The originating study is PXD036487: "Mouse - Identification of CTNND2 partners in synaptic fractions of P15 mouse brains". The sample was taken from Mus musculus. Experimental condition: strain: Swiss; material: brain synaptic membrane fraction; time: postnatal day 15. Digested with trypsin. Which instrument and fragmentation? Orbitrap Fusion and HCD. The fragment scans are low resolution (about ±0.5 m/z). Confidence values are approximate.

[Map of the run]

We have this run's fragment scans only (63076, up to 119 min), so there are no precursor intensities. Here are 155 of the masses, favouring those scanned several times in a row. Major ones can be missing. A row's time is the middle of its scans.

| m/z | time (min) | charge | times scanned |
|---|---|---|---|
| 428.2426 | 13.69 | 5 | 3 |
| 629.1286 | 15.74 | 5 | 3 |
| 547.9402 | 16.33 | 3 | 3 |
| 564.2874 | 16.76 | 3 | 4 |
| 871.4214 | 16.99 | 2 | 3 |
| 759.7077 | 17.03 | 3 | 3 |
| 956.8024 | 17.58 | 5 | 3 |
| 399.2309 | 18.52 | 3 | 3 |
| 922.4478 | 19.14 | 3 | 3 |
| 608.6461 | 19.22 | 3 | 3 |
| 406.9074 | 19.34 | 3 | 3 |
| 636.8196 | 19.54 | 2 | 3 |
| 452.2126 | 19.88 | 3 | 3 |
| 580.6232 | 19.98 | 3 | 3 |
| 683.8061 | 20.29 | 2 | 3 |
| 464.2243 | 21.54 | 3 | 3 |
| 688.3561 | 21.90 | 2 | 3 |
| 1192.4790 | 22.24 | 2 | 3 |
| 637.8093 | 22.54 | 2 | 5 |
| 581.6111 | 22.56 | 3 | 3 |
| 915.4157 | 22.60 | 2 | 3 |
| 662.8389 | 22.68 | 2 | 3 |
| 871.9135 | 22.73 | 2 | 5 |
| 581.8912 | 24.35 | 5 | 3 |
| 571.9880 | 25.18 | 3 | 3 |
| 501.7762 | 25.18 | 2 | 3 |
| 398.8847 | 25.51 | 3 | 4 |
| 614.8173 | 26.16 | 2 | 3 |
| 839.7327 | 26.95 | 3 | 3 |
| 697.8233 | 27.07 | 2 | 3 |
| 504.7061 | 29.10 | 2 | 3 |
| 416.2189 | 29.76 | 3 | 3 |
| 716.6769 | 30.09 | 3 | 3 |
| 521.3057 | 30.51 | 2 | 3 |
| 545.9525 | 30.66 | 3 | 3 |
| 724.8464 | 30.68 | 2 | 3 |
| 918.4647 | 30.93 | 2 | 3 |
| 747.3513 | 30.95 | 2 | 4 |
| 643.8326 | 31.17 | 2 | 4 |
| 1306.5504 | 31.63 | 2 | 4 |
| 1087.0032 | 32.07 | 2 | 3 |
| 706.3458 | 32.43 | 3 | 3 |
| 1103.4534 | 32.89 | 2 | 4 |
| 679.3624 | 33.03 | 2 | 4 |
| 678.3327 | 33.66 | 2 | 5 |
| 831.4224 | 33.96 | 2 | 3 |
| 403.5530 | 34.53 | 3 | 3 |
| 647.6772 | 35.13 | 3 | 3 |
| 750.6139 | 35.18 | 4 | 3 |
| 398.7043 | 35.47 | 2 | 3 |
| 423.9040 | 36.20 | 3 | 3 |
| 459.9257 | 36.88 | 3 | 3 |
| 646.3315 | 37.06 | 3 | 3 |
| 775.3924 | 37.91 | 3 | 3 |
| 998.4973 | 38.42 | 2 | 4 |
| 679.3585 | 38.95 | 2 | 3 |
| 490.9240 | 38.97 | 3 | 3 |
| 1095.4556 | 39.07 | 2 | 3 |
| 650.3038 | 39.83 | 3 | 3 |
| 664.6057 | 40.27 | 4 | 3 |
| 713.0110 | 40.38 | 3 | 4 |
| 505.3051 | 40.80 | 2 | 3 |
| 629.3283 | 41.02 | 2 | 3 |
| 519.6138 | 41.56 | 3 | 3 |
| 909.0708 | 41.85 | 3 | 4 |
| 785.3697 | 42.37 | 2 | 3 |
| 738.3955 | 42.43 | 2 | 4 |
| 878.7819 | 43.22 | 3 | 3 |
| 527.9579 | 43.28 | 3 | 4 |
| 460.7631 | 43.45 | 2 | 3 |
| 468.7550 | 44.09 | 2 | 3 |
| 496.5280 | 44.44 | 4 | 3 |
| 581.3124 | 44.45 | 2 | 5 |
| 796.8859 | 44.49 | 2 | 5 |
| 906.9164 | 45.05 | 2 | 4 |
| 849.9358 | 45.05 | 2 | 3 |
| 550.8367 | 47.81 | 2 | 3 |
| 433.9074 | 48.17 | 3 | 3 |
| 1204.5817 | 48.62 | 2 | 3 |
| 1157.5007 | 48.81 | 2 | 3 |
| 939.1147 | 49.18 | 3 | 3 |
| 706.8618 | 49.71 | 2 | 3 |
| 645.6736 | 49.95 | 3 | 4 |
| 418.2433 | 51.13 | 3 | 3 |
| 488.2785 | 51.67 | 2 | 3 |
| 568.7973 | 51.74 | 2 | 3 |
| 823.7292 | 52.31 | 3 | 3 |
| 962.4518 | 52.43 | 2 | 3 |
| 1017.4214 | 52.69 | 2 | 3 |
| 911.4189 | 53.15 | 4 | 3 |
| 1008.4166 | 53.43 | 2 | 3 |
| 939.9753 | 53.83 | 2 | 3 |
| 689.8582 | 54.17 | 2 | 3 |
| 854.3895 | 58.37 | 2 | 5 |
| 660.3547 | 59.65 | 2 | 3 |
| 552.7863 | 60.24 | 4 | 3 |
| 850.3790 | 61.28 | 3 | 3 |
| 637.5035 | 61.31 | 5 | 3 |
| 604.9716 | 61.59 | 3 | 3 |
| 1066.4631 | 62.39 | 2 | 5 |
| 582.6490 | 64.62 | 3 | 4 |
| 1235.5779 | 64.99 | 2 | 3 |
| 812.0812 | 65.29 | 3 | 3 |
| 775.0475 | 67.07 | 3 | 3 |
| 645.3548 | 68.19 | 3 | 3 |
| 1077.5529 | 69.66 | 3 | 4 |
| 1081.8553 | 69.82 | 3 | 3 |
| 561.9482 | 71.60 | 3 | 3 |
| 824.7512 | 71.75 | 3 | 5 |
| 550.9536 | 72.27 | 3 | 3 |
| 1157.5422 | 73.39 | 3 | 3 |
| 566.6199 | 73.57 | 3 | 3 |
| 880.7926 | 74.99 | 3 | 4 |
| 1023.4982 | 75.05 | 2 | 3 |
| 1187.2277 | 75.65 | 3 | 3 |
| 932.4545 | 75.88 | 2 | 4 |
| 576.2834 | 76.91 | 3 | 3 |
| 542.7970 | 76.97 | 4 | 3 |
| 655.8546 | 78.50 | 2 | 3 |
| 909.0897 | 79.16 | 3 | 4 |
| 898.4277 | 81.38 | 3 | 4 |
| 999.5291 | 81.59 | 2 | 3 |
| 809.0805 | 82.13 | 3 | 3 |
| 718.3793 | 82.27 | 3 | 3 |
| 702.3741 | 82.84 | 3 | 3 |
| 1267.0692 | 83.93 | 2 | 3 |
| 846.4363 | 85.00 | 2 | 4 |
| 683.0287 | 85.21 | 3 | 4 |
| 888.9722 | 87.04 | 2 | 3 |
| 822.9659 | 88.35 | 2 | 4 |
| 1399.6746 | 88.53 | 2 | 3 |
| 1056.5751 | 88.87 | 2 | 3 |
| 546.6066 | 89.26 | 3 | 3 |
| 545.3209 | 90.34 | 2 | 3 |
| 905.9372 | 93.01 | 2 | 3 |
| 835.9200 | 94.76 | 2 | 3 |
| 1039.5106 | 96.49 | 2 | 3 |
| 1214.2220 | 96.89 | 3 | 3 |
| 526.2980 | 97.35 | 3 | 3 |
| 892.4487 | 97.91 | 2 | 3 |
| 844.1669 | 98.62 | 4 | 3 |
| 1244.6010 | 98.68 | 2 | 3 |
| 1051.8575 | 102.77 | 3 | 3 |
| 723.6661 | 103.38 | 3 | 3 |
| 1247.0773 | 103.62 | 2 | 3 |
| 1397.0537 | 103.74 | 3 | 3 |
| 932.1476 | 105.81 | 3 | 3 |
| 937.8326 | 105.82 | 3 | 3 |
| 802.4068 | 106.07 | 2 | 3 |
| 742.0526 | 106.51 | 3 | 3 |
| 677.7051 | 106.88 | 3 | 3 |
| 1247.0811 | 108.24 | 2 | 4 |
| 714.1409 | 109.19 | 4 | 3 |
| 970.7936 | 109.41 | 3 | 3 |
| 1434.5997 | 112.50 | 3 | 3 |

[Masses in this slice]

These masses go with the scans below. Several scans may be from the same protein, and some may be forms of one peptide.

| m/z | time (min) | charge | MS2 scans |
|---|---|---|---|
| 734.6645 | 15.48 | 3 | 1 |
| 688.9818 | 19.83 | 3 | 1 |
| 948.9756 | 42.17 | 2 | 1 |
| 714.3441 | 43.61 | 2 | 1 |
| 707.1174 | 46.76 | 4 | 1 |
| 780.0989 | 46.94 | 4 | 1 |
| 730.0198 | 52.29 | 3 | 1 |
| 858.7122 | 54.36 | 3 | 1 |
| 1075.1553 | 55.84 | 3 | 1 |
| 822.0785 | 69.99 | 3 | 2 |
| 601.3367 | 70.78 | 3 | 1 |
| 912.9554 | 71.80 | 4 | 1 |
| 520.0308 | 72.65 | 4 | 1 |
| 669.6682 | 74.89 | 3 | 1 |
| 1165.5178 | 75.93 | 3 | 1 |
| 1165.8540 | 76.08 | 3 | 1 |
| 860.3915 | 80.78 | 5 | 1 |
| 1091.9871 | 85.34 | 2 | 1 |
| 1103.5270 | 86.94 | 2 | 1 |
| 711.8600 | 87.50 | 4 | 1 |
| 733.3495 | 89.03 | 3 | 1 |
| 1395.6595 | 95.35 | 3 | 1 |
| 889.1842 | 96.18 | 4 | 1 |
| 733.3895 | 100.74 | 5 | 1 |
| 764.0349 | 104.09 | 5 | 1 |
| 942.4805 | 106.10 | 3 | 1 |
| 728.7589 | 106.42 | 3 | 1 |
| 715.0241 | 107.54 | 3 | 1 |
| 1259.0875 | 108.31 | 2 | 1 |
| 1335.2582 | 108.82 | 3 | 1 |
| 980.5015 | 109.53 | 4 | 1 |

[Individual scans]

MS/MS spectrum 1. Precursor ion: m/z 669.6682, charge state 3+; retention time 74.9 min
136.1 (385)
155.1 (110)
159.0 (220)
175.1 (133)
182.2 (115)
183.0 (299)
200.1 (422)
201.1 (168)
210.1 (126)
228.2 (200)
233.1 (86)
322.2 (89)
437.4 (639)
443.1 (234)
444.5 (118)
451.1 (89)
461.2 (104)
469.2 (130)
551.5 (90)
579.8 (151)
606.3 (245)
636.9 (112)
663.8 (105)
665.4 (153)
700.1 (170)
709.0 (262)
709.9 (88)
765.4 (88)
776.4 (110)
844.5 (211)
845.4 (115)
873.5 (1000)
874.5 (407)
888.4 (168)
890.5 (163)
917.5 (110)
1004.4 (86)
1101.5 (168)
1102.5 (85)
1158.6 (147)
Sequence: QVYSLSGNGPMPGLHFFR
Match probability: 0.99
Ions assigned:
175.1,y1+ +R
322.2,y2+ +F
469.2,y3+ +F
606.3,y4+ +H
776.4,y6+ +GL
873.5,y7+ +P
437.4,y7++
1004.4,y8+ +M
1101.5,y9+ +P
551.5,y9++
1158.6,y10+ +G
579.8,y10++
636.9,y11++ +N
665.4,y12++ +G
709.0,y13++ +S
765.4,y14++ +L
890.5,y16++ +YS
228.2,b2+ +QV
210.1,b2-H2O+
461.2,b4-NH3+
888.4,b9-H2O+
200.1,a2+
663.8,prec-H2O+++
136.1,Y immonium
874.5,y7+ 13C
1102.5,y9+ 13C

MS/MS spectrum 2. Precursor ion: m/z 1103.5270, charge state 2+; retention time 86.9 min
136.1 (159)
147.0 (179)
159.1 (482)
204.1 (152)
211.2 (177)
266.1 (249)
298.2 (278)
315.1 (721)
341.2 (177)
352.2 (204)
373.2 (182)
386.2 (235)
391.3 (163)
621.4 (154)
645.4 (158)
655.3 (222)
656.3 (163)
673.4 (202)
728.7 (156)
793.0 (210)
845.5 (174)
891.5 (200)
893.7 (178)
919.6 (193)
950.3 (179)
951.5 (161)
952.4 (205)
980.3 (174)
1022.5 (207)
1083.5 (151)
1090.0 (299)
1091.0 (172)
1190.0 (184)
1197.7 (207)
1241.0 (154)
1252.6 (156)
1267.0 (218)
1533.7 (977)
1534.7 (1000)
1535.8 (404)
Sequence: WQASSLPADDLCTENAIMLK
Match probability: 0.90
Ions assigned:
147.0,y1+ +K
391.3,y3+ +ML
919.6,y8+
1022.5,y9+ +C
1533.7,y14+
315.1,b2+ +WQ
386.2,b3+ +A
673.4,b6+ +SSL
373.2,y3-H2O+
298.2,b2-NH3+
655.3,b6-H2O+
645.4,a6+
1534.7,y14+ 13C

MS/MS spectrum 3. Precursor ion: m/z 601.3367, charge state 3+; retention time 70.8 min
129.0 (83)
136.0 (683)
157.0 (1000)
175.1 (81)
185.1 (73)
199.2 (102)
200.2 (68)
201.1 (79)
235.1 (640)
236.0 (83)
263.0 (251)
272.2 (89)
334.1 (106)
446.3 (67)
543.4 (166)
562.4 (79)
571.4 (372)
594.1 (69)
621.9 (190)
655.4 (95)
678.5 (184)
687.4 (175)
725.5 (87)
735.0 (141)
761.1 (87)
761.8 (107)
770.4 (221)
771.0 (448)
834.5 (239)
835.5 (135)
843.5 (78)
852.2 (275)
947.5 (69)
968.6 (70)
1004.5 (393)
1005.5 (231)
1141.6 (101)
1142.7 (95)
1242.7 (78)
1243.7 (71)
Sequence: VYAILTHGIFSGPAISR
Match probability: 0.99
Ions assigned:
175.1,y1+ +R
446.3,y4+ +AIS
543.4,y5+ +P
272.2,y5++
687.4,y7+ +SG
834.5,y8+ +F
947.5,y9+ +I
1004.5,y10+ +G
1141.6,y11+ +H
571.4,y11++
1242.7,y12+ +T
621.9,y12++
678.5,y13++ +L
735.0,y14++ +I
852.2,y16++ +YA
263.0,b2+ +VY
334.1,b3+ +A
968.6,b9+
157.0,y1-H2O+
235.1,a2+
770.4,y15++ or a7+
136.0,Y immonium
835.5,y8+ 13C
1005.5,y10+ 13C
1243.7,y12+ 13C

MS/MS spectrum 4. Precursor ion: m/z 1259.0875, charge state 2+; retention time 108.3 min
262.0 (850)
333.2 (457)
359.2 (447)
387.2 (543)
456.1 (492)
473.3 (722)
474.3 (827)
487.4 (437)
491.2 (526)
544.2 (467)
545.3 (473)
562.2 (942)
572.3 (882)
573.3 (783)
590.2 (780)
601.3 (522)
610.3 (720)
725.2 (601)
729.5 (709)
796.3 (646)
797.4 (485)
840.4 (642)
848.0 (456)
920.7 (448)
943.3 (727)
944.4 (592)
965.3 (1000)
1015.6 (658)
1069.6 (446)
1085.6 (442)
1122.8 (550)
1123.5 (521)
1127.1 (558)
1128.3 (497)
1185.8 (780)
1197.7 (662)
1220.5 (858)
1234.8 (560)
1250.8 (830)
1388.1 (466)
Sequence: NFATGVPAVSMDELAAFADSYGQR
Match probability: 0.90
Ions assigned:
610.3,y5+
725.2,y6+ +D
796.3,y7+ +A
943.3,y8+ +F
262.0,b2+ +NF
333.2,b3+ +A
491.2,b5+ +TG
590.2,b6+ +V
572.3,b6-H2O+
840.4,b9-NH3+
562.2,a6+

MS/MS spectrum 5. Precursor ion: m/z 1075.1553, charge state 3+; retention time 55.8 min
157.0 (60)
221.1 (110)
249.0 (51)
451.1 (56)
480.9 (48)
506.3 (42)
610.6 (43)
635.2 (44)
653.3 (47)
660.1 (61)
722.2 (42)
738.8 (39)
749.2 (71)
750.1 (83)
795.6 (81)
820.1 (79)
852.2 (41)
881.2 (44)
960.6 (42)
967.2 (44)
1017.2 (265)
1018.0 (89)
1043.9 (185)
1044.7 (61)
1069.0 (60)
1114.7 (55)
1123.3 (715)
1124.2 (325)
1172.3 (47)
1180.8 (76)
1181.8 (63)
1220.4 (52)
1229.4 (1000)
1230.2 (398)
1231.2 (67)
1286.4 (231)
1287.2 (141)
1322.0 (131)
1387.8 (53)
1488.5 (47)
Sequence: TFSDMANPDPDGSQNSLQVASTATSSGEPRR
Match probability: 0.90
Ions assigned:
960.6,y9+
480.9,y9++
610.6,y12++ +AST
660.1,y13++ +V
881.2,y17++
1017.2,y20++ +GSQ
1123.3,y22++ +PD
1180.8,y23++ +D
1229.4,y24++ +P
820.1,y24+++
1286.4,y25++ +N
1322.0,y26++ +A
1488.5,y29++ +SDM
249.0,b2+ +TF
451.1,b4+ +SD
653.3,b6+ +MA
635.2,b6-H2O+
750.1,b7-NH3+
221.1,a2+

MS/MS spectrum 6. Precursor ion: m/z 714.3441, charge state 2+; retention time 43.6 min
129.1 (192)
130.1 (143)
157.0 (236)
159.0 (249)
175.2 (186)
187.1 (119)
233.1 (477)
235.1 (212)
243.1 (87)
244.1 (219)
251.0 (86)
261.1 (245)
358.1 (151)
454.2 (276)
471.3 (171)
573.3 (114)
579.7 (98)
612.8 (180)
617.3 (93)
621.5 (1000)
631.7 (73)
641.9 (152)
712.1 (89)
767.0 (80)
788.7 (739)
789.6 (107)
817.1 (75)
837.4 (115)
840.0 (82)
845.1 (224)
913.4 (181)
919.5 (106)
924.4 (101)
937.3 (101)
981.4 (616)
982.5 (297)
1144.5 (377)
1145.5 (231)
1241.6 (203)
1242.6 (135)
Sequence: SVPYGSEEYLQR
Match probability: 0.95
Ions assigned:
175.2,y1+ +R
837.4,y6+
924.4,y7+ +S
981.4,y8+ +G
1144.5,y9+ +Y
1241.6,y10+ +P
621.5,y10++
187.1,b2+ +SV
159.0,a2+
982.5,y8+ 13C
1145.5,y9+ 13C
1242.6,y10+ 13C

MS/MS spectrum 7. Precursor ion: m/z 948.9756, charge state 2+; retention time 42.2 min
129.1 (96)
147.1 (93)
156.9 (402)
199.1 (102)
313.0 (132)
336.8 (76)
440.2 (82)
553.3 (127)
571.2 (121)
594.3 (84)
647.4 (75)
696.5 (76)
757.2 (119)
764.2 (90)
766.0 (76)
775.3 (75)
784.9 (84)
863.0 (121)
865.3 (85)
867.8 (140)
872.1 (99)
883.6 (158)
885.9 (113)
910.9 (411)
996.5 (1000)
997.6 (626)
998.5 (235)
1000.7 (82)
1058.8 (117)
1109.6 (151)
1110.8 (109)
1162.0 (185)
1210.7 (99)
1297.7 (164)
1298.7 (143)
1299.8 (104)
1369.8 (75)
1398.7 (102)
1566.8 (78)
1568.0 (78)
Sequence: GGSEPATSTLPAAAAATNGPR
Match probability: 0.90
Ions assigned:
996.5,y11+
1109.6,y12+ +L
1210.7,y13+ +T
1297.7,y14+ +S
1398.7,y15+ +T
1566.8,y17+ +PA
998.5,b11+
313.0,b4-H2O+
997.6,y11+ 13C
1110.8,y12+ 13C
1298.7,y14+ 13C

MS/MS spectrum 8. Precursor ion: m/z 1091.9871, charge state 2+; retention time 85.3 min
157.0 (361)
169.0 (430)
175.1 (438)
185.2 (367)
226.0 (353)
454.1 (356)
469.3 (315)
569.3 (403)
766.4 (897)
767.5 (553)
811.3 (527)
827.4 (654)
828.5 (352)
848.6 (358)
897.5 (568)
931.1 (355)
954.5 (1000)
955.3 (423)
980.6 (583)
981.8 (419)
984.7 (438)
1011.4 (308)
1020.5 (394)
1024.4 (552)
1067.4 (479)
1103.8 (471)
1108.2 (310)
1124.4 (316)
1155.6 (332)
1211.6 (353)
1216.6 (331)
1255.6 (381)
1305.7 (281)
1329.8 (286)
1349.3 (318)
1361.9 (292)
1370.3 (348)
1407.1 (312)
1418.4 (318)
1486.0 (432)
Sequence: PAGLDDEDDTSIGMPSLMYR
Match probability: 0.99
Ions assigned:
175.1,y1+ +R
469.3,y3+ +MY
766.4,y6+ +PSL
897.5,y7+ +M
954.5,y8+ +G
1067.4,y9+ +I
1255.6,y11+ +TS
169.0,b2+ +PA
226.0,b3+ +G
454.1,b5+ +LD
569.3,b6+ +D
157.0,y1-H2O+
1011.4,b10-H2O+
767.5,y6+ 13C
955.3,y8+ 13C

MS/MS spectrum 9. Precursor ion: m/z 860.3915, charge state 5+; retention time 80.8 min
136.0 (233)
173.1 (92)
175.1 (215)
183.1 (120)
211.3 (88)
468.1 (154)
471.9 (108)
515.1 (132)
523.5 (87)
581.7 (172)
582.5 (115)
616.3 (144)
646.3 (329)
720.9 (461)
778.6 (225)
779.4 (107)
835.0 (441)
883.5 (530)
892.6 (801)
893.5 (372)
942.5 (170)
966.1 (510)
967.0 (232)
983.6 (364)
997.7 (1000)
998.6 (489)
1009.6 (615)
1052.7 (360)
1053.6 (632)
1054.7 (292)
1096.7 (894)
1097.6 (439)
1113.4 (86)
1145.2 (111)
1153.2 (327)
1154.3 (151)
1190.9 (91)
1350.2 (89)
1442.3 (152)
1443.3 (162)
Sequence: RSAAEMYGSVPEHPSPSPLLSSSFDLDYDFQRDYYDR
Match probability: 0.99
Ions assigned:
175.1,y1+ +R
616.3,y4+ +YYD
581.7,y8++
720.9,y10++ +YD
778.6,y11++ +D
835.0,y12++ +L
966.1,y14++ +FD
1009.6,y15++ +S
1096.7,y17++ +SS
1153.2,y18++ +L
1350.2,y22++
1442.3,y24++ +PS
1145.2,y29+++
515.1,b5+
646.3,b6+ +M
1052.7,b10+
997.7,b19++
892.6,b17++ or y13++
136.0,Y immonium

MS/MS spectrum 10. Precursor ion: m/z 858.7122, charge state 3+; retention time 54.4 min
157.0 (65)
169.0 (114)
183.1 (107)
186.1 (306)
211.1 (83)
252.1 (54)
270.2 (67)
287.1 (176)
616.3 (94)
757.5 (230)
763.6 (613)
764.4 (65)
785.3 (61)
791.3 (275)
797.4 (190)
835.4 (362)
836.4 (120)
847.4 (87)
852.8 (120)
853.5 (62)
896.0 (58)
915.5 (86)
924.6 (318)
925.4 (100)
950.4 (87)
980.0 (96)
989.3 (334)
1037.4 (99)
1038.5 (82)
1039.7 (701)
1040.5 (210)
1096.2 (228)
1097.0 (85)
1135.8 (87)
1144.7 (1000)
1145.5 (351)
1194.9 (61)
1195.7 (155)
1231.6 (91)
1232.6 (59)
Sequence: GQTPLTEGSEDLDGHSDPEESFAR
Match probability: 0.99
Ions assigned:
835.4,y7+
950.4,y8+ +D
1037.4,y9+ +S
1231.6,y11+ +GH
616.3,y11++
896.0,y16++
924.6,y17++ +G
989.3,y18++ +E
1039.7,y19++ +T
1096.2,y20++ +L
1144.7,y21++ +P
763.6,y21+++
1194.9,y22++ +T
797.4,y22+++
186.1,b2+ +GQ
287.1,b3+ +T
157.0,y1-H2O+
915.5,y17-H2O++
980.0,y18-H2O++
169.0,b2-NH3+
270.2,b3-NH3+
853.5,b9-H2O+
791.3,y22-H2O+++ or y22-NH3+++
836.4,y7+ 13C
1038.5,y9+ 13C
1232.6,y11+ 13C

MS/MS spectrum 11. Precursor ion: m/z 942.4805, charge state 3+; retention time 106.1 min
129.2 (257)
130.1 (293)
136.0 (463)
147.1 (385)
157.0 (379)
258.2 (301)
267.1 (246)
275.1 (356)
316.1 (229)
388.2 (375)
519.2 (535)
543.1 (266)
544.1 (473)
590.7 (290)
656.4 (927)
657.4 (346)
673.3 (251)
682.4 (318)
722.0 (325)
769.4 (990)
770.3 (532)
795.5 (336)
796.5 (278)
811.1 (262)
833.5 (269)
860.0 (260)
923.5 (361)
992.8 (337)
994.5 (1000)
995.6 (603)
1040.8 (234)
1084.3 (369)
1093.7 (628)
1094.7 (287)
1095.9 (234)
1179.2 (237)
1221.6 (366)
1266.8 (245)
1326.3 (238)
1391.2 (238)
Sequence: EYHILLPMSLDEYQVAQLYMIQK
Match probability: 0.98
Ions assigned:
147.1,y1+ +K
275.1,y2+ +Q
388.2,y3+ +I
519.2,y4+ +M
682.4,y5+ +Y
795.5,y6+ +L
923.5,y7+ +Q
994.5,y8+ +A
1093.7,y9+ +V
1221.6,y10+ +Q
543.1,b4+
656.4,b5+ +L
769.4,b6+ +L
130.1,y1-NH3+
258.2,y2-NH3+
129.2,y1-H2O+ or y2-H2O++
136.0,Y immonium
657.4,b5+ 13C
770.3,b6+ 13C
995.6,y8+ 13C
1094.7,y9+ 13C

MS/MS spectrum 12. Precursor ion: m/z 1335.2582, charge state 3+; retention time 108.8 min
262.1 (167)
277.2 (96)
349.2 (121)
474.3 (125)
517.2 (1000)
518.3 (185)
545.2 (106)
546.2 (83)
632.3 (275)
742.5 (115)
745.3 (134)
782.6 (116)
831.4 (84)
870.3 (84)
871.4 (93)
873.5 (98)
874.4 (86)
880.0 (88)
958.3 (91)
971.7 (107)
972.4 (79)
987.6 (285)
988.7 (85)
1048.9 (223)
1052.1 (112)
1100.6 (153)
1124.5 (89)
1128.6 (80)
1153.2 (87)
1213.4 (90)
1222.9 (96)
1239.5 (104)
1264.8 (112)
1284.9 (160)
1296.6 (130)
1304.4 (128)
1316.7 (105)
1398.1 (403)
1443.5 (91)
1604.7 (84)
Sequence: GFLRAPSS[Phospho]DLDTDAEGDDFELLDQSELNQLDPASSR
Match probability: 0.40
Close rivals: GFLRAPS[Phospho]SDLDTDAEGDDFELLDQSELNQLDPASSR [0.40]
The peaks do not settle the modification site.
Ions assigned for the leading candidate:
262.1,y2+ +SR
349.2,y3+ +S
517.2,y5+ +PA
632.3,y6+ +D
745.3,y7+ +L
873.5,y8+ +Q
987.6,y9+ +N
1100.6,y10+ +L
1316.7,y12+ +SE
474.3,b4+
545.2,b5+ +A
1124.5,b10+
1222.9,b22++
1239.5,b11+ or y22++
518.3,y5+ 13C
988.7,y9+ 13C

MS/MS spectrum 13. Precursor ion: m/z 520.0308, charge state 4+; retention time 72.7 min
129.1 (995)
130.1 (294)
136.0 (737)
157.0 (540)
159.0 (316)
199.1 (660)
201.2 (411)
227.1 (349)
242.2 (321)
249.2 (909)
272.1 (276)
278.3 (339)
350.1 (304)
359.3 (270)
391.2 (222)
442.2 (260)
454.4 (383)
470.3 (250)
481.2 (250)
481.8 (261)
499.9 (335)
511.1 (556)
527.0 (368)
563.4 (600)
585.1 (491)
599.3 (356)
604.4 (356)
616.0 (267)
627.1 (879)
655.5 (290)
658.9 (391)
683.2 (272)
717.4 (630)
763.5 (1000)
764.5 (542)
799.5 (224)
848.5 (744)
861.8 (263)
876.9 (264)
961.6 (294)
Sequence: ILKDIESSTEIMLDRWK
Match probability: 0.99
Ions assigned:
604.4,y4+
717.4,y5+ +L
359.3,y5++
848.5,y6+ +M
961.6,y7+ +I
481.2,y7++
683.2,y11++
861.8,y14++ +DIE
655.5,y16+++ +LK
227.1,b2+ +IL
470.3,b4+ +KD
799.5,b7+ +IES
129.1,y1-H2O+
199.1,a2+
159.0,W immonium

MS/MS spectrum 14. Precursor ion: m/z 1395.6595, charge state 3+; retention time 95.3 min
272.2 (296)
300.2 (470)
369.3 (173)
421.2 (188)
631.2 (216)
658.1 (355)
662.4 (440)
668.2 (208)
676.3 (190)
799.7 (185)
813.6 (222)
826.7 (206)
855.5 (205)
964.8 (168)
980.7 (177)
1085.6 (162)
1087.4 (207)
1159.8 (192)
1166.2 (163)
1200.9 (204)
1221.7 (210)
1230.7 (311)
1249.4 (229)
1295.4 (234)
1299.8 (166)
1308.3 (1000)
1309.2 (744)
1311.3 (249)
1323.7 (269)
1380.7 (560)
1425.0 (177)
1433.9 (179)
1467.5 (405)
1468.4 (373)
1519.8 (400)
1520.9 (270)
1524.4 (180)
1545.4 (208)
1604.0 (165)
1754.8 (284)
Sequence: WLFTGAPSSM[Oxidation]GVSSPSDMGVDMEATTPLGTQVAPTPTMRR at M+2
Match probability: 0.80
Close rivals: WLFTGAPSSM[Oxidation]GVSSPSDMGVDMEATTPLGTQ[Deamidated]VAPTPTMRR at M+1 [0.05]
The extra dalton could be deamidation or an isotope peak.
Ions assigned for the leading candidate:
658.1,y12++
813.6,y15++ +TPL
1087.4,y20++
1230.7,y23++ +MGV
1467.5,y28++
1545.4,y30++ +GV
1754.8,y34++
1295.4,y38+++
300.2,b2+ +WL
676.3,b6+
1221.7,y23-H2O++
272.2,a2+

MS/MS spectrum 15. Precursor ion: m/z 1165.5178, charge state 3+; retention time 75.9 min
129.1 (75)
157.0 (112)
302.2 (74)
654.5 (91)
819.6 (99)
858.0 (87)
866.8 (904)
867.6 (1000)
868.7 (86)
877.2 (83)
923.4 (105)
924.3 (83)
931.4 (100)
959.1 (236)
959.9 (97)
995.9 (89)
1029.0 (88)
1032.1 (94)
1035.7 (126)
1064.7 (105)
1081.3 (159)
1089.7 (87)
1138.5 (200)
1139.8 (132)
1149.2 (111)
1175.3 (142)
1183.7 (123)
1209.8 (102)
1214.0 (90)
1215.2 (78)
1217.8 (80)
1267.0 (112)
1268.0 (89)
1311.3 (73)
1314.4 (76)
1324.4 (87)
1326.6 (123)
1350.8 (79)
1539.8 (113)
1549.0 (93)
Sequence: AGASEGEDEDDAADEDALPPYSELELSRGELSR at M+1
Match probability: 0.90
Ions assigned:
866.8,y15++
923.4,y16++ +L
959.1,y17++ +A
1081.3,y19++ +ED
1138.5,y20++ +D
1209.8,y22++ +AA
1267.0,y23++ +D
1324.4,y24++ +D
1539.8,y28++
129.1,b2+ +AG
157.0,y1-H2O+

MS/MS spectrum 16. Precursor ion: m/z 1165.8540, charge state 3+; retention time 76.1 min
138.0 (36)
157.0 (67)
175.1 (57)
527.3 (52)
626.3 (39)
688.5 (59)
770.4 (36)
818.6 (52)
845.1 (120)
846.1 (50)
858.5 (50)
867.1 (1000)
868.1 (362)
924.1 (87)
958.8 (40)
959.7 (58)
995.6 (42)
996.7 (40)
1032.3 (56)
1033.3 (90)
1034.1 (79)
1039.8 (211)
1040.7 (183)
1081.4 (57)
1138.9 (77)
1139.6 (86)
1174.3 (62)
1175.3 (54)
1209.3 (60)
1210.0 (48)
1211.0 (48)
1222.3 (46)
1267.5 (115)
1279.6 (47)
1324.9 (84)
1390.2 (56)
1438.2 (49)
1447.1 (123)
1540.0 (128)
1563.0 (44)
Sequence: AGASEGEDEDDAADEDALPPYSELELSRGELSR at M+2
Match probability: 0.90
Ions assigned:
175.1,y1+ +R
688.5,y12++
818.6,y14++ +PY
867.1,y15++ +P
1081.4,y19++
1138.9,y20++ +D
1174.3,y21++ +A
1267.5,y23++ +DA
845.1,y23+++
1324.9,y24++ +D
1447.1,y26++ +DE
1540.0,y28++ +GE
157.0,y1-H2O+

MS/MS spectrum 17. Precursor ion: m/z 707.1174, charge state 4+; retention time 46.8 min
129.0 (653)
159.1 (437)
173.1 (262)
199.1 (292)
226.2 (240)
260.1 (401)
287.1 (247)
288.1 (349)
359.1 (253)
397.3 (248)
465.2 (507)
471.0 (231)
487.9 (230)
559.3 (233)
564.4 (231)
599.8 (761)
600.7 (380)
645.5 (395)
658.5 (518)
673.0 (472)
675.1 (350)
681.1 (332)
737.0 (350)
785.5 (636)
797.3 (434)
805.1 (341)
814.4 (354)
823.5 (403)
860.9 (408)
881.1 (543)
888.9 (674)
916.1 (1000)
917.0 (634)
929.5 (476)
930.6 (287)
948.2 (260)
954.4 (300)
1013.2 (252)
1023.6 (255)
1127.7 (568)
Sequence: TGQAGSLSGSPKPFSPQAPTPIMTKPDK
Match probability: 0.90
Ions assigned:
359.1,y3+ +PDK
929.5,y8+
1127.7,y10+ +PT
564.4,y10++
599.8,y11++ +A
159.1,b2+ +TG
287.1,b3+ +Q
658.5,b14++
814.4,b17++ +SPQ
397.3,b5-H2O+
823.5,y24+++ or b25+++
930.6,y8+ 13C

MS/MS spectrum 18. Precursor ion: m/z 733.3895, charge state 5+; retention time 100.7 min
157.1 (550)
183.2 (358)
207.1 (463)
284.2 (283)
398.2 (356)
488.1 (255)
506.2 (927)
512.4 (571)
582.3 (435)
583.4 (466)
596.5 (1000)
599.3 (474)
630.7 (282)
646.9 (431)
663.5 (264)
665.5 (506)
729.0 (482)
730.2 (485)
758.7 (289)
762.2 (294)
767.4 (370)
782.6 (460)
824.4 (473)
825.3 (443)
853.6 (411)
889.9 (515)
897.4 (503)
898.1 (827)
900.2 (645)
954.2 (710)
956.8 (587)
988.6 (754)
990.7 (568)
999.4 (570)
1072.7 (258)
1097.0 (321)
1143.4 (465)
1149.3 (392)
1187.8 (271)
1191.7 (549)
Sequence: QVIREDLGKEIHDLFLSFDDTPLGAASLAQVHK
Match probability: 0.90
Ions assigned:
284.2,y2+ +HK
582.3,y5+ +AQV
782.6,y7+ +SL
853.6,y8+ +A
1191.7,y12+
596.5,y12++
762.2,y15++ +DDT
767.4,b13++
897.4,b15++ +LF
954.2,b16++ +L
665.5,b17+++ +S
758.7,b13-H2O++
630.7,b16-H2O+++ or b16-NH3+++

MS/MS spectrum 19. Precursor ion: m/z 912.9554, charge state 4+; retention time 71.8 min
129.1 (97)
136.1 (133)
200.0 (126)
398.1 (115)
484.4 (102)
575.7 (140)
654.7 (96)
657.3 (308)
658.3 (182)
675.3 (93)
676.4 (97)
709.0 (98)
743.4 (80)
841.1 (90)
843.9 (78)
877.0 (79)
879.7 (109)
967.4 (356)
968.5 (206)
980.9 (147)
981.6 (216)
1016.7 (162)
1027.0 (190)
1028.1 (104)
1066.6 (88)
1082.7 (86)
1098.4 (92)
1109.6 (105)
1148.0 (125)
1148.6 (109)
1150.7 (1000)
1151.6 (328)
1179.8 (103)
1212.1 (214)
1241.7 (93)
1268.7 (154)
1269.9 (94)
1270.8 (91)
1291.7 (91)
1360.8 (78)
Sequence: GHFPNGVTSVLGPAAEAKPSPVGEGPQVPSNMTFDR at M+1
Match probability: 0.60
Ions assigned:
967.4,y8+
484.4,y8++
1066.6,y9+ +V
1241.7,y24++
980.9,y29+++
1109.6,b11+
1150.7,b24++
1148.6,b12-H2O+ or y22-H2O++
1291.7,b27++ or y11+
968.5,y8+ 13C

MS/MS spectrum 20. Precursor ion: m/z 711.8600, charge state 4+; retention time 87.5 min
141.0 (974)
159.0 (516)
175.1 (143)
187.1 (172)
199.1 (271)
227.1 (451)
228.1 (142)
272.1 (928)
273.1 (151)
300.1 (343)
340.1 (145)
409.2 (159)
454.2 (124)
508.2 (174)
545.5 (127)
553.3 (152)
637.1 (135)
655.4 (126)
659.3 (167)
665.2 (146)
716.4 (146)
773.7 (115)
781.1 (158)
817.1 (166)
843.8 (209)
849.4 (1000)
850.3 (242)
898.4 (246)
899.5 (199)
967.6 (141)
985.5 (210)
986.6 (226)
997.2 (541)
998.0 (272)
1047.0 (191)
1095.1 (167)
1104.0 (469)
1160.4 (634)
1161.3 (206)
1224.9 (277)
Sequence: IWPEINVPRPDALDNESWGFVHPR
Match probability: 0.99
Ions assigned:
175.1,y1+ +R
272.1,y2+ +P
409.2,y3+ +H
655.4,y5+ +FV
898.4,y7+ +WG
985.5,y8+ +S
997.2,y17++
665.2,y17+++
1047.0,y18++ +V
1160.4,y20++ +IN
773.7,y20+++
1224.9,y21++ +E
817.1,y21+++
849.4,y22+++ +P
300.1,b2+ +IW
199.1,b3++ +P
553.3,b9++
508.2,y4+ or b4-H2O+
159.0,W immonium

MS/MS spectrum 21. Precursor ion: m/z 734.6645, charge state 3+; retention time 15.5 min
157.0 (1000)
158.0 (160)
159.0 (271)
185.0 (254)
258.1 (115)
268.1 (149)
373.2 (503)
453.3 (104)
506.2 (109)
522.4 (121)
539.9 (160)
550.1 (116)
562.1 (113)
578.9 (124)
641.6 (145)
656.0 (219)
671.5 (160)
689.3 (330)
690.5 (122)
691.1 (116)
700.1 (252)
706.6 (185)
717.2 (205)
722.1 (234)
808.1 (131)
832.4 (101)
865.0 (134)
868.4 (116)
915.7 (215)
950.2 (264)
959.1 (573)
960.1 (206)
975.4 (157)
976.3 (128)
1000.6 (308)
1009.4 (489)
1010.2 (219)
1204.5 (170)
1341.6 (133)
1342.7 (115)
Sequence: SPTSTNSSVHTGSDVEQDPEK
Match probability: 0.99
Ions assigned:
1204.5,y11+
1341.6,y12+ +H
671.5,y12++
808.1,y15++ +SSV
865.0,y16++ +N
959.1,y18++ +ST
1009.4,y19++ +T
185.0,b2+ +SP
550.1,b11++
578.9,b12++ +G
1000.6,y19-H2O++
268.1,b3-H2O+
157.0,a2+
258.1,a3+ or y2-H2O+
373.2,y3+ or b4+
915.7,y17++ or b18++
1342.7,y12+ 13C

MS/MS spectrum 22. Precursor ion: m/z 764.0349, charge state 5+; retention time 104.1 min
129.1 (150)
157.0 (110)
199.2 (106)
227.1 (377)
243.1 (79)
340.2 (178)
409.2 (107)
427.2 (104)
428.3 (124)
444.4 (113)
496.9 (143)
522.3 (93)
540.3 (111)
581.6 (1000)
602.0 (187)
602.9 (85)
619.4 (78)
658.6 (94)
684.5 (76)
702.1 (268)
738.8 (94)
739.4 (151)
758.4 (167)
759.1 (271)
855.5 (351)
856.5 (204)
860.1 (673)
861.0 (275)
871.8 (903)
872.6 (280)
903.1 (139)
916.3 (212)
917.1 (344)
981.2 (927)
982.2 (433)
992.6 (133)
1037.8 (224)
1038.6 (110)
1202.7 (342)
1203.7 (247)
Sequence: KIAELEMGLLHLQQNIEIPEISLPIHPIITNVAK at M+1
Match probability: 0.85
Ions assigned:
758.4,y7+
855.5,y8+ +P
428.3,y8++
992.6,y9+ +H
496.9,y9++
1202.7,y11+ +PI
602.0,y11++
658.6,y12++ +L
702.1,y13++ +S
619.4,y17+++
157.0,b3++ +KIA
684.5,b6+ +ELE
738.8,b13++
860.1,b15++ +QN
916.3,b16++ +I
981.2,b17++ +E
1037.8,b18++ +I
129.1,y1-H2O+
871.8,b23+++ or y16++
856.5,y8+ 13C
1203.7,y11+ 13C

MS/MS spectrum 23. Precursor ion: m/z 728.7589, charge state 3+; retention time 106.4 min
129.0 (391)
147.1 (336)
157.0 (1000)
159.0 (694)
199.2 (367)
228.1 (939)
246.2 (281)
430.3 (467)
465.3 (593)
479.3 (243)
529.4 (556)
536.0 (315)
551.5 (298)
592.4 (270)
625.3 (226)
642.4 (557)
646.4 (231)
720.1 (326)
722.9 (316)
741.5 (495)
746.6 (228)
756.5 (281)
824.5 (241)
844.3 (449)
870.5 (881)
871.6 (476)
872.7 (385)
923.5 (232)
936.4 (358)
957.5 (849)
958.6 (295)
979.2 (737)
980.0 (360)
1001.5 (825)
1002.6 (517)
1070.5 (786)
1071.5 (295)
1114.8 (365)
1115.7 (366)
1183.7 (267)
Sequence: VQAQSSKDILLMEVLVLAVK
Match probability: 0.99
Ions assigned:
147.1,y1+ +K
246.2,y2+ +V
430.3,y4+ +LA
529.4,y5+ +V
642.4,y6+ +L
741.5,y7+ +V
870.5,y8+ +E
1001.5,y9+ +M
1114.8,y10+ +L
979.2,y18++
228.1,b2+ +VQ
844.3,b8+
957.5,b9+ +I
479.3,b9++
1070.5,b10+ +L
536.0,b10++
1183.7,b11+ +L
592.4,b11++
129.0,y1-H2O+
871.6,y8+ 13C
958.6,b9+ 13C
1002.6,y9+ 13C
1071.5,b10+ 13C

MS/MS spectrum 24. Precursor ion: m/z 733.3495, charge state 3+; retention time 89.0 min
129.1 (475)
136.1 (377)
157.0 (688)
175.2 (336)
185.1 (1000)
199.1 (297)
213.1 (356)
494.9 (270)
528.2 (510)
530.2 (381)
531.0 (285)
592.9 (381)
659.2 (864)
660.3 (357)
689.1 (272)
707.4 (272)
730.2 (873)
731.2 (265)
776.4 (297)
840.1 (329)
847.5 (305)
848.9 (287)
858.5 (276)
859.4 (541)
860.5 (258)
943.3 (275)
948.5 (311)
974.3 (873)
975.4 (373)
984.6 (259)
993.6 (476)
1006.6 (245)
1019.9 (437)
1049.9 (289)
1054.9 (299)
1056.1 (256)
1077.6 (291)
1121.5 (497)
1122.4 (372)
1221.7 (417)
Sequence: VLTAVHGIQSAFDEAMSYCR
Match probability: 0.99
Ions assigned:
175.2,y1+ +R
528.2,y4+ +SYC
659.2,y5+ +M
730.2,y6+ +A
859.4,y7+ +E
974.3,y8+ +D
1121.5,y9+ +F
943.3,y17++
993.6,y18++ +T
1049.9,y19++ +L
213.1,b2+ +VL
1006.6,b10+
1077.6,b11+ +A
157.0,y1-H2O+
848.9,y15-H2O++
984.6,y18-H2O++
494.9,b10-H2O++
185.1,a2+
136.1,Y immonium
660.3,y5+ 13C
731.2,y6+ 13C
860.5,y7+ 13C
975.4,y8+ 13C
1122.4,y9+ 13C

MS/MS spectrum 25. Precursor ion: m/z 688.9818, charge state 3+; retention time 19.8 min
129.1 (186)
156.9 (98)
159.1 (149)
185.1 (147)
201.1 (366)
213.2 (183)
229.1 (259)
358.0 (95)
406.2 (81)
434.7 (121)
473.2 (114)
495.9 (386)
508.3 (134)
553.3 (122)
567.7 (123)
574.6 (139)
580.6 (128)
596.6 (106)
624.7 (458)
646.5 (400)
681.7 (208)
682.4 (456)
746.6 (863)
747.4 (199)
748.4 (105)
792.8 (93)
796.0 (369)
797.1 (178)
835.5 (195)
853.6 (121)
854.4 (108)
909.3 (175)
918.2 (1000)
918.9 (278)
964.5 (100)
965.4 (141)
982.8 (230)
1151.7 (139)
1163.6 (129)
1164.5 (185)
Sequence: VEEDVEAGEDSGVSRQNSR at M+2
Match probability: 0.99
Ions assigned:
495.9,y9++
553.3,y10++ +D
646.5,y12++ +GE
681.7,y13++ +A
746.6,y14++ +E
796.0,y15++ +V
853.6,y16++ +D
918.2,y17++ +E
982.8,y18++ +E
229.1,b2+ +VE
358.0,b3+ +E
473.2,b4+ +D
580.6,b11++
835.5,b16-H2O++
201.1,a2+

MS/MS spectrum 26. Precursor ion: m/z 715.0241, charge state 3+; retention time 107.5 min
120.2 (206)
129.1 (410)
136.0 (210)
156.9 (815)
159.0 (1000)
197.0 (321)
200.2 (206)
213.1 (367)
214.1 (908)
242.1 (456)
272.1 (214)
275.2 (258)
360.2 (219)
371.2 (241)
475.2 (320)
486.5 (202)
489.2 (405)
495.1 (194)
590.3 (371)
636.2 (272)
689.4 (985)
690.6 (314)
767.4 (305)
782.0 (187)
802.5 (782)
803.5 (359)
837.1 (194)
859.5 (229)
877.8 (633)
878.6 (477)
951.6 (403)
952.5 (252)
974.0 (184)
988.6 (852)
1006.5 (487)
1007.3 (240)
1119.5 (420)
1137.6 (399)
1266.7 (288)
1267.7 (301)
Sequence: QLFPDFEFMWLVDEAKK
Match probability: 0.99
Ions assigned:
275.2,y2+ +KK
475.2,y4+ +EA
590.3,y5+ +D
689.4,y6+ +V
802.5,y7+ +L
988.6,y8+ +W
495.1,y8++
1119.5,y9+ +M
1266.7,y10+ +F
877.8,y14++
951.6,y15++ +F
242.1,b2+ +QL
129.1,y1-H2O+
371.2,b3-H2O+
859.5,b7-H2O+
1006.5,b8-H2O+
1137.6,b9-H2O+
214.1,a2+
120.2,F immonium
159.0,W immonium
690.6,y6+ 13C
803.5,y7+ 13C
1007.3,b8-H2O+ 13C

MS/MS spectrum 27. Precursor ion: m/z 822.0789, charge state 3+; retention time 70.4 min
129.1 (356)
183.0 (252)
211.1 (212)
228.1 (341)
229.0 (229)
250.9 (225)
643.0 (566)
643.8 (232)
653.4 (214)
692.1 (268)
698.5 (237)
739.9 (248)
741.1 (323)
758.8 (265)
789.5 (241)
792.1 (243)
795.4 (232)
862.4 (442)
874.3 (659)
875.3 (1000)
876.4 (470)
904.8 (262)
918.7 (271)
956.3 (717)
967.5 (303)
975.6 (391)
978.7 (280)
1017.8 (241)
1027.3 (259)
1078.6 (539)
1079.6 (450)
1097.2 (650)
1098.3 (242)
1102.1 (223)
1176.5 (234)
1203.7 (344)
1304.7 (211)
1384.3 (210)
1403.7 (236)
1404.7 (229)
Sequence: INNACFEAVVVTNTIPQEDKMK
Match probability: 0.90
Ions assigned:
875.3,y7+
1203.7,y10+ +NTI
1304.7,y11+ +T
1403.7,y12+ +V
1176.5,y21++
228.1,b2+ +IN
795.4,b15++
129.1,y1-H2O+
211.1,b2-NH3+
1017.8,y18-H2O++ or y18-NH3++
876.4,y7+ 13C
1404.7,y12+ 13C

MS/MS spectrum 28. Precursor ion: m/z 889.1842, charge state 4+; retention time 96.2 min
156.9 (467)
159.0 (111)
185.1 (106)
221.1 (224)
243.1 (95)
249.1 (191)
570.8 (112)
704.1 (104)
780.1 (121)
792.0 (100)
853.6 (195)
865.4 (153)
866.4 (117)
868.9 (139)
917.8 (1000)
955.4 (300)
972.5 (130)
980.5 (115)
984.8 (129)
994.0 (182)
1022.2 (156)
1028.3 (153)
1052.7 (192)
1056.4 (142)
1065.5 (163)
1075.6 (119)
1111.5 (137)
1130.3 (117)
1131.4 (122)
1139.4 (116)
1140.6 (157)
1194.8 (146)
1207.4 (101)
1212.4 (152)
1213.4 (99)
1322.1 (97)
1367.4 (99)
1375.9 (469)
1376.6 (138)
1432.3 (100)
Sequence: TFLEAELPDDFTAHLFMSFSNKFPHSSPNVK
Match probability: 0.90
Ions assigned:
865.4,y8+
1140.6,y10+ +KF
570.8,y10++
1052.7,y18++
1212.4,y21++ +FTA
1375.9,y24++ +PDD
917.8,y24+++
1432.3,y25++ +L
955.4,y25+++
249.1,b2+ +TF
1131.4,b10+
1207.4,b21++
221.1,a2+

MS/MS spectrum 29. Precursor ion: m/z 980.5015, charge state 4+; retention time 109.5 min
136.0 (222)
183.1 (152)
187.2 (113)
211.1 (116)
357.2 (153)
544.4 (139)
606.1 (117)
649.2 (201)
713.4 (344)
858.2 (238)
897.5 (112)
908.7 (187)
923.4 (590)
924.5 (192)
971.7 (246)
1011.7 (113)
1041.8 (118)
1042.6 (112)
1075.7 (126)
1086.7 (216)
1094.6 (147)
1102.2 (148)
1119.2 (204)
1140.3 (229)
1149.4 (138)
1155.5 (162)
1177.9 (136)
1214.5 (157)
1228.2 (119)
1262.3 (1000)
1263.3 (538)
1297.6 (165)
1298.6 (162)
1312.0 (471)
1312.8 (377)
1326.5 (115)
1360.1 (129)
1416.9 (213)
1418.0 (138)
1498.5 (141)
Sequence: ILFEVFDEN[Deamidated]RLTRDDFLGQVDVPLYPLPTENPR
Match probability: 0.40
Close rivals: ILFEVFDENRLTRDDFLGQ[Deamidated]VDVPLYPLPTENPR [0.15]; ILFEVFDENRLTRDDFLGQVDVPLYPLPTENPR at M+1 [0.10]
Ions assigned for the leading candidate:
713.4,y6+
923.4,y8+ +PL
1086.7,y9+ +Y
649.2,y11++ +PL
1155.5,b19++
1262.3,b21++ +VD
1312.0,b22++ +V
1498.5,b25++ +PLY
1102.2,b28+++ +PLP
357.2,y6++ or b3-NH3+
136.0,Y immonium
924.5,y8+ 13C

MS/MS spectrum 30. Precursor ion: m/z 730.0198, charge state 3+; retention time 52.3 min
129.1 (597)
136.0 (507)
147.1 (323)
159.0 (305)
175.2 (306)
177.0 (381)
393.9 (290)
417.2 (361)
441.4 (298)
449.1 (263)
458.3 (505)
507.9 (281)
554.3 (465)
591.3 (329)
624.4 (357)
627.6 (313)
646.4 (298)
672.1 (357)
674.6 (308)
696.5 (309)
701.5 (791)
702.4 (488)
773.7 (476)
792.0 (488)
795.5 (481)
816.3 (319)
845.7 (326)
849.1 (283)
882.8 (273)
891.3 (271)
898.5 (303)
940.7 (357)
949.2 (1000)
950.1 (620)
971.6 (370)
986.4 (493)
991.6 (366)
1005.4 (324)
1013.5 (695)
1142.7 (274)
Sequence: REGPNFITMEGTVSDHIER
Match probability: 0.90
Ions assigned:
175.2,y1+ +R
417.2,y3+ +IE
1013.5,y9+
1142.7,y10+ +E
701.5,b6+
458.3,b8++ +IT
591.3,b16+++
898.5,b8-NH3+
129.1,a1+
554.3,y4+ or b5+

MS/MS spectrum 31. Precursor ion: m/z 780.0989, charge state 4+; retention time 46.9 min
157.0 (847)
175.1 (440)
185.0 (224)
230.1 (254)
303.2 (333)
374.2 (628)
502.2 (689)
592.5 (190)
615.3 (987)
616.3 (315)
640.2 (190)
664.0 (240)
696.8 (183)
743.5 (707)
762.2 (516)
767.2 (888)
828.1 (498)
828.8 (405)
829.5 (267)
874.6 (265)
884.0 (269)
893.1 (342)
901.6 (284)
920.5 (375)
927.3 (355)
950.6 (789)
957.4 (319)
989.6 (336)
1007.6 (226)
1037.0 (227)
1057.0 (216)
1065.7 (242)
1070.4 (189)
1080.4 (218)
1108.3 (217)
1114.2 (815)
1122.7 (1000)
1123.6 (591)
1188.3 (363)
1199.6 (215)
Sequence: TQWKRPSPDDDLTDEDNDDMQLQAQR
Match probability: 0.99
Ions assigned:
175.1,y1+ +R
303.2,y2+ +Q
374.2,y3+ +A
502.2,y4+ +Q
615.3,y5+ +L
743.5,y6+ +Q
874.6,y7+ +M
989.6,y8+ +D
901.6,y23+++
230.1,b2+ +TQ
664.0,b11++
828.8,b14++ +LTD
893.1,b15++ +E
950.6,b16++ +D
1007.6,b17++ +N
1122.7,b19++ +DD
1188.3,b20++ +M
157.0,y1-H2O+
884.0,b15-H2O++
616.3,y5+ 13C

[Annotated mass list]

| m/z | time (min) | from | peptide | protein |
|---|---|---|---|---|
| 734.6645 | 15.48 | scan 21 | SPTSTNSSVHTGSDVEQDPEK | Zmynd8 |
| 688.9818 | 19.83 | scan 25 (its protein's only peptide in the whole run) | VEEDVEAGEDSGVSRQNSR at M+2 | Plch2 (rests on one peptide) |
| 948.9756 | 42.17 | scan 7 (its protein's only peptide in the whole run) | GGSEPATSTLPAAAAATNGPR | Rab26 (rests on one peptide) |
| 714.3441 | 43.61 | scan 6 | SVPYGSEEYLQR | Adck1 |
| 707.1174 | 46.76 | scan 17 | TGQAGSLSGSPKPFSPQAPTPIMTKPDK | Zmynd8 |
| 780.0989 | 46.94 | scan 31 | TQWKRPSPDDDLTDEDNDDMQLQAQR | Nedd4 |
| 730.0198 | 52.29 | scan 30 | REGPNFITMEGTVSDHIER | Phkb |
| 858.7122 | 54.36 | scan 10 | GQTPLTEGSEDLDGHSDPEESFAR | Retreg3 |
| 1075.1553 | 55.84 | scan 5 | TFSDMANPDPDGSQNSLQVASTATSSGEPRR | Pitpnm1 |
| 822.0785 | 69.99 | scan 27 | INNACFEAVVVTNTIPQEDKMK | Prps1 |
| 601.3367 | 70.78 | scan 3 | VYAILTHGIFSGPAISR | Prps1 (or a close relative) |
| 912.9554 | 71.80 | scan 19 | GHFPNGVTSVLGPAAEAKPSPVGEGPQVPSNMTFDR at M+1 (uncertain) | Cdc42ep1, if the peptide is right |
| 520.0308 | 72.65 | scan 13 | ILKDIESSTEIMLDRWK | Dgkb |
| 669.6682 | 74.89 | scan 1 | QVYSLSGNGPMPGLHFFR | Dgkb |
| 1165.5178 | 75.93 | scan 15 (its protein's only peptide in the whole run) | AGASEGEDEDDAADEDALPPYSELELSRGELSR at M+1 | Ildr2 (rests on one peptide) |
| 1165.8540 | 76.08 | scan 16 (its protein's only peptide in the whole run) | AGASEGEDEDDAADEDALPPYSELELSRGELSR at M+2 | Ildr2 (rests on one peptide) |
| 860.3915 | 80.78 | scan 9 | RSAAEMYGSVPEHPSPSPLLSSSFDLDYDFQRDYYDR | Hnrnpc |
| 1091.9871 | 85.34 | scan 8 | PAGLDDEDDTSIGMPSLMYR | Retreg3 |
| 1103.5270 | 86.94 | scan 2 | WQASSLPADDLCTENAIMLK | Dync1h1 |
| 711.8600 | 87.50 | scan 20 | IWPEINVPRPDALDNESWGFVHPR | Retreg3 |
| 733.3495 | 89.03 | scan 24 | VLTAVHGIQSAFDEAMSYCR | Med6 |
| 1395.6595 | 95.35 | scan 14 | WLFTGAPSSM[Oxidation]GVSSPSDMGVDMEATTPLGTQVAPTPTMRR at M+2 (uncertain) | Ncan |
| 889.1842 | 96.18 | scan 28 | TFLEAELPDDFTAHLFMSFSNKFPHSSPNVK | Dgkb |
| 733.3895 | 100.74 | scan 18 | QVIREDLGKEIHDLFLSFDDTPLGAASLAQVHK | Adck1 |
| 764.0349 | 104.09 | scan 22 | KIAELEMGLLHLQQNIEIPEISLPIHPIITNVAK at M+1 | Dync1h1 |
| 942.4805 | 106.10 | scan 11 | EYHILLPMSLDEYQVAQLYMIQK | Pitpnm1 |
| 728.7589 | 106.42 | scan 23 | VQAQSSKDILLMEVLVLAVK | Adck1 |
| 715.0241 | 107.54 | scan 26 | QLFPDFEFMWLVDEAKK | Adck1 |
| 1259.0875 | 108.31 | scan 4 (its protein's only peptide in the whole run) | NFATGVPAVSMDELAAFADSYGQR | Ildr2 (rests on one peptide) |
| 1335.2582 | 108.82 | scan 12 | GFLRAPSS[Phospho]DLDTDAEGDDFELLDQSELNQLDPASSR (only a guess) | Retreg3, if the peptide is right |
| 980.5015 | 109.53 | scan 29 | ILFEVFDEN[Deamidated]RLTRDDFLGQVDVPLYPLPTENPR (only a guess) | Nedd4, if the peptide is right |

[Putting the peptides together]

- Scans 1, 13 and 28: 3 peptides of Diacylglycerol kinase beta (Dgkb, Q6NS52). These scans cover residues 69-99, 465-482 and 545-561 of its 802 residues.
- Scans 2 and 22: 2 peptides of Cytoplasmic dynein 1 heavy chain 1 (Dync1h1, Q9JHU4). These scans cover residues 183-216 and 3560-3579 of its 4644 residues.
- Scans 3 and 27: 2 peptides of Ribose-phosphate pyrophosphokinase 1 (Prps1, Q9D7G0). These scans cover residues 244-282 of its 318 residues. 1 of the peptides could also come from a close relative.
- Scans 4, 15 and 16: 2 peptides of Immunoglobulin-like domain-containing receptor 2 (Ildr2, B5TVM2). These scans cover residues 431-454 and 591-623 of its 661 residues.
- Scans 5 and 11: 2 peptides of Membrane-associated phosphatidylinositol transfer protein 1 (Pitpnm1, O35954). These scans cover residues 5-27 and 632-662 of its 1243 residues.
- Scans 6, 18, 23 and 26: 4 peptides of AarF domain-containing protein kinase 1 (Adck1, Q9D0L4). These scans cover residues 59-70, 132-164 and 182-218 of its 525 residues.
- Scans 8, 10 and 20: 3 peptides of Reticulophagy regulator 3 (Retreg3, Q9CQV4). These scans cover residues 110-133, 305-328 and 340-359 of its 466 residues. Scan 12 may belong here too.
- Scans 17 and 21: 2 peptides of Protein kinase C binding protein 1 (Zmynd8, Q80Y82). These scans cover residues 456-476 and 505-532 of its 1255 residues.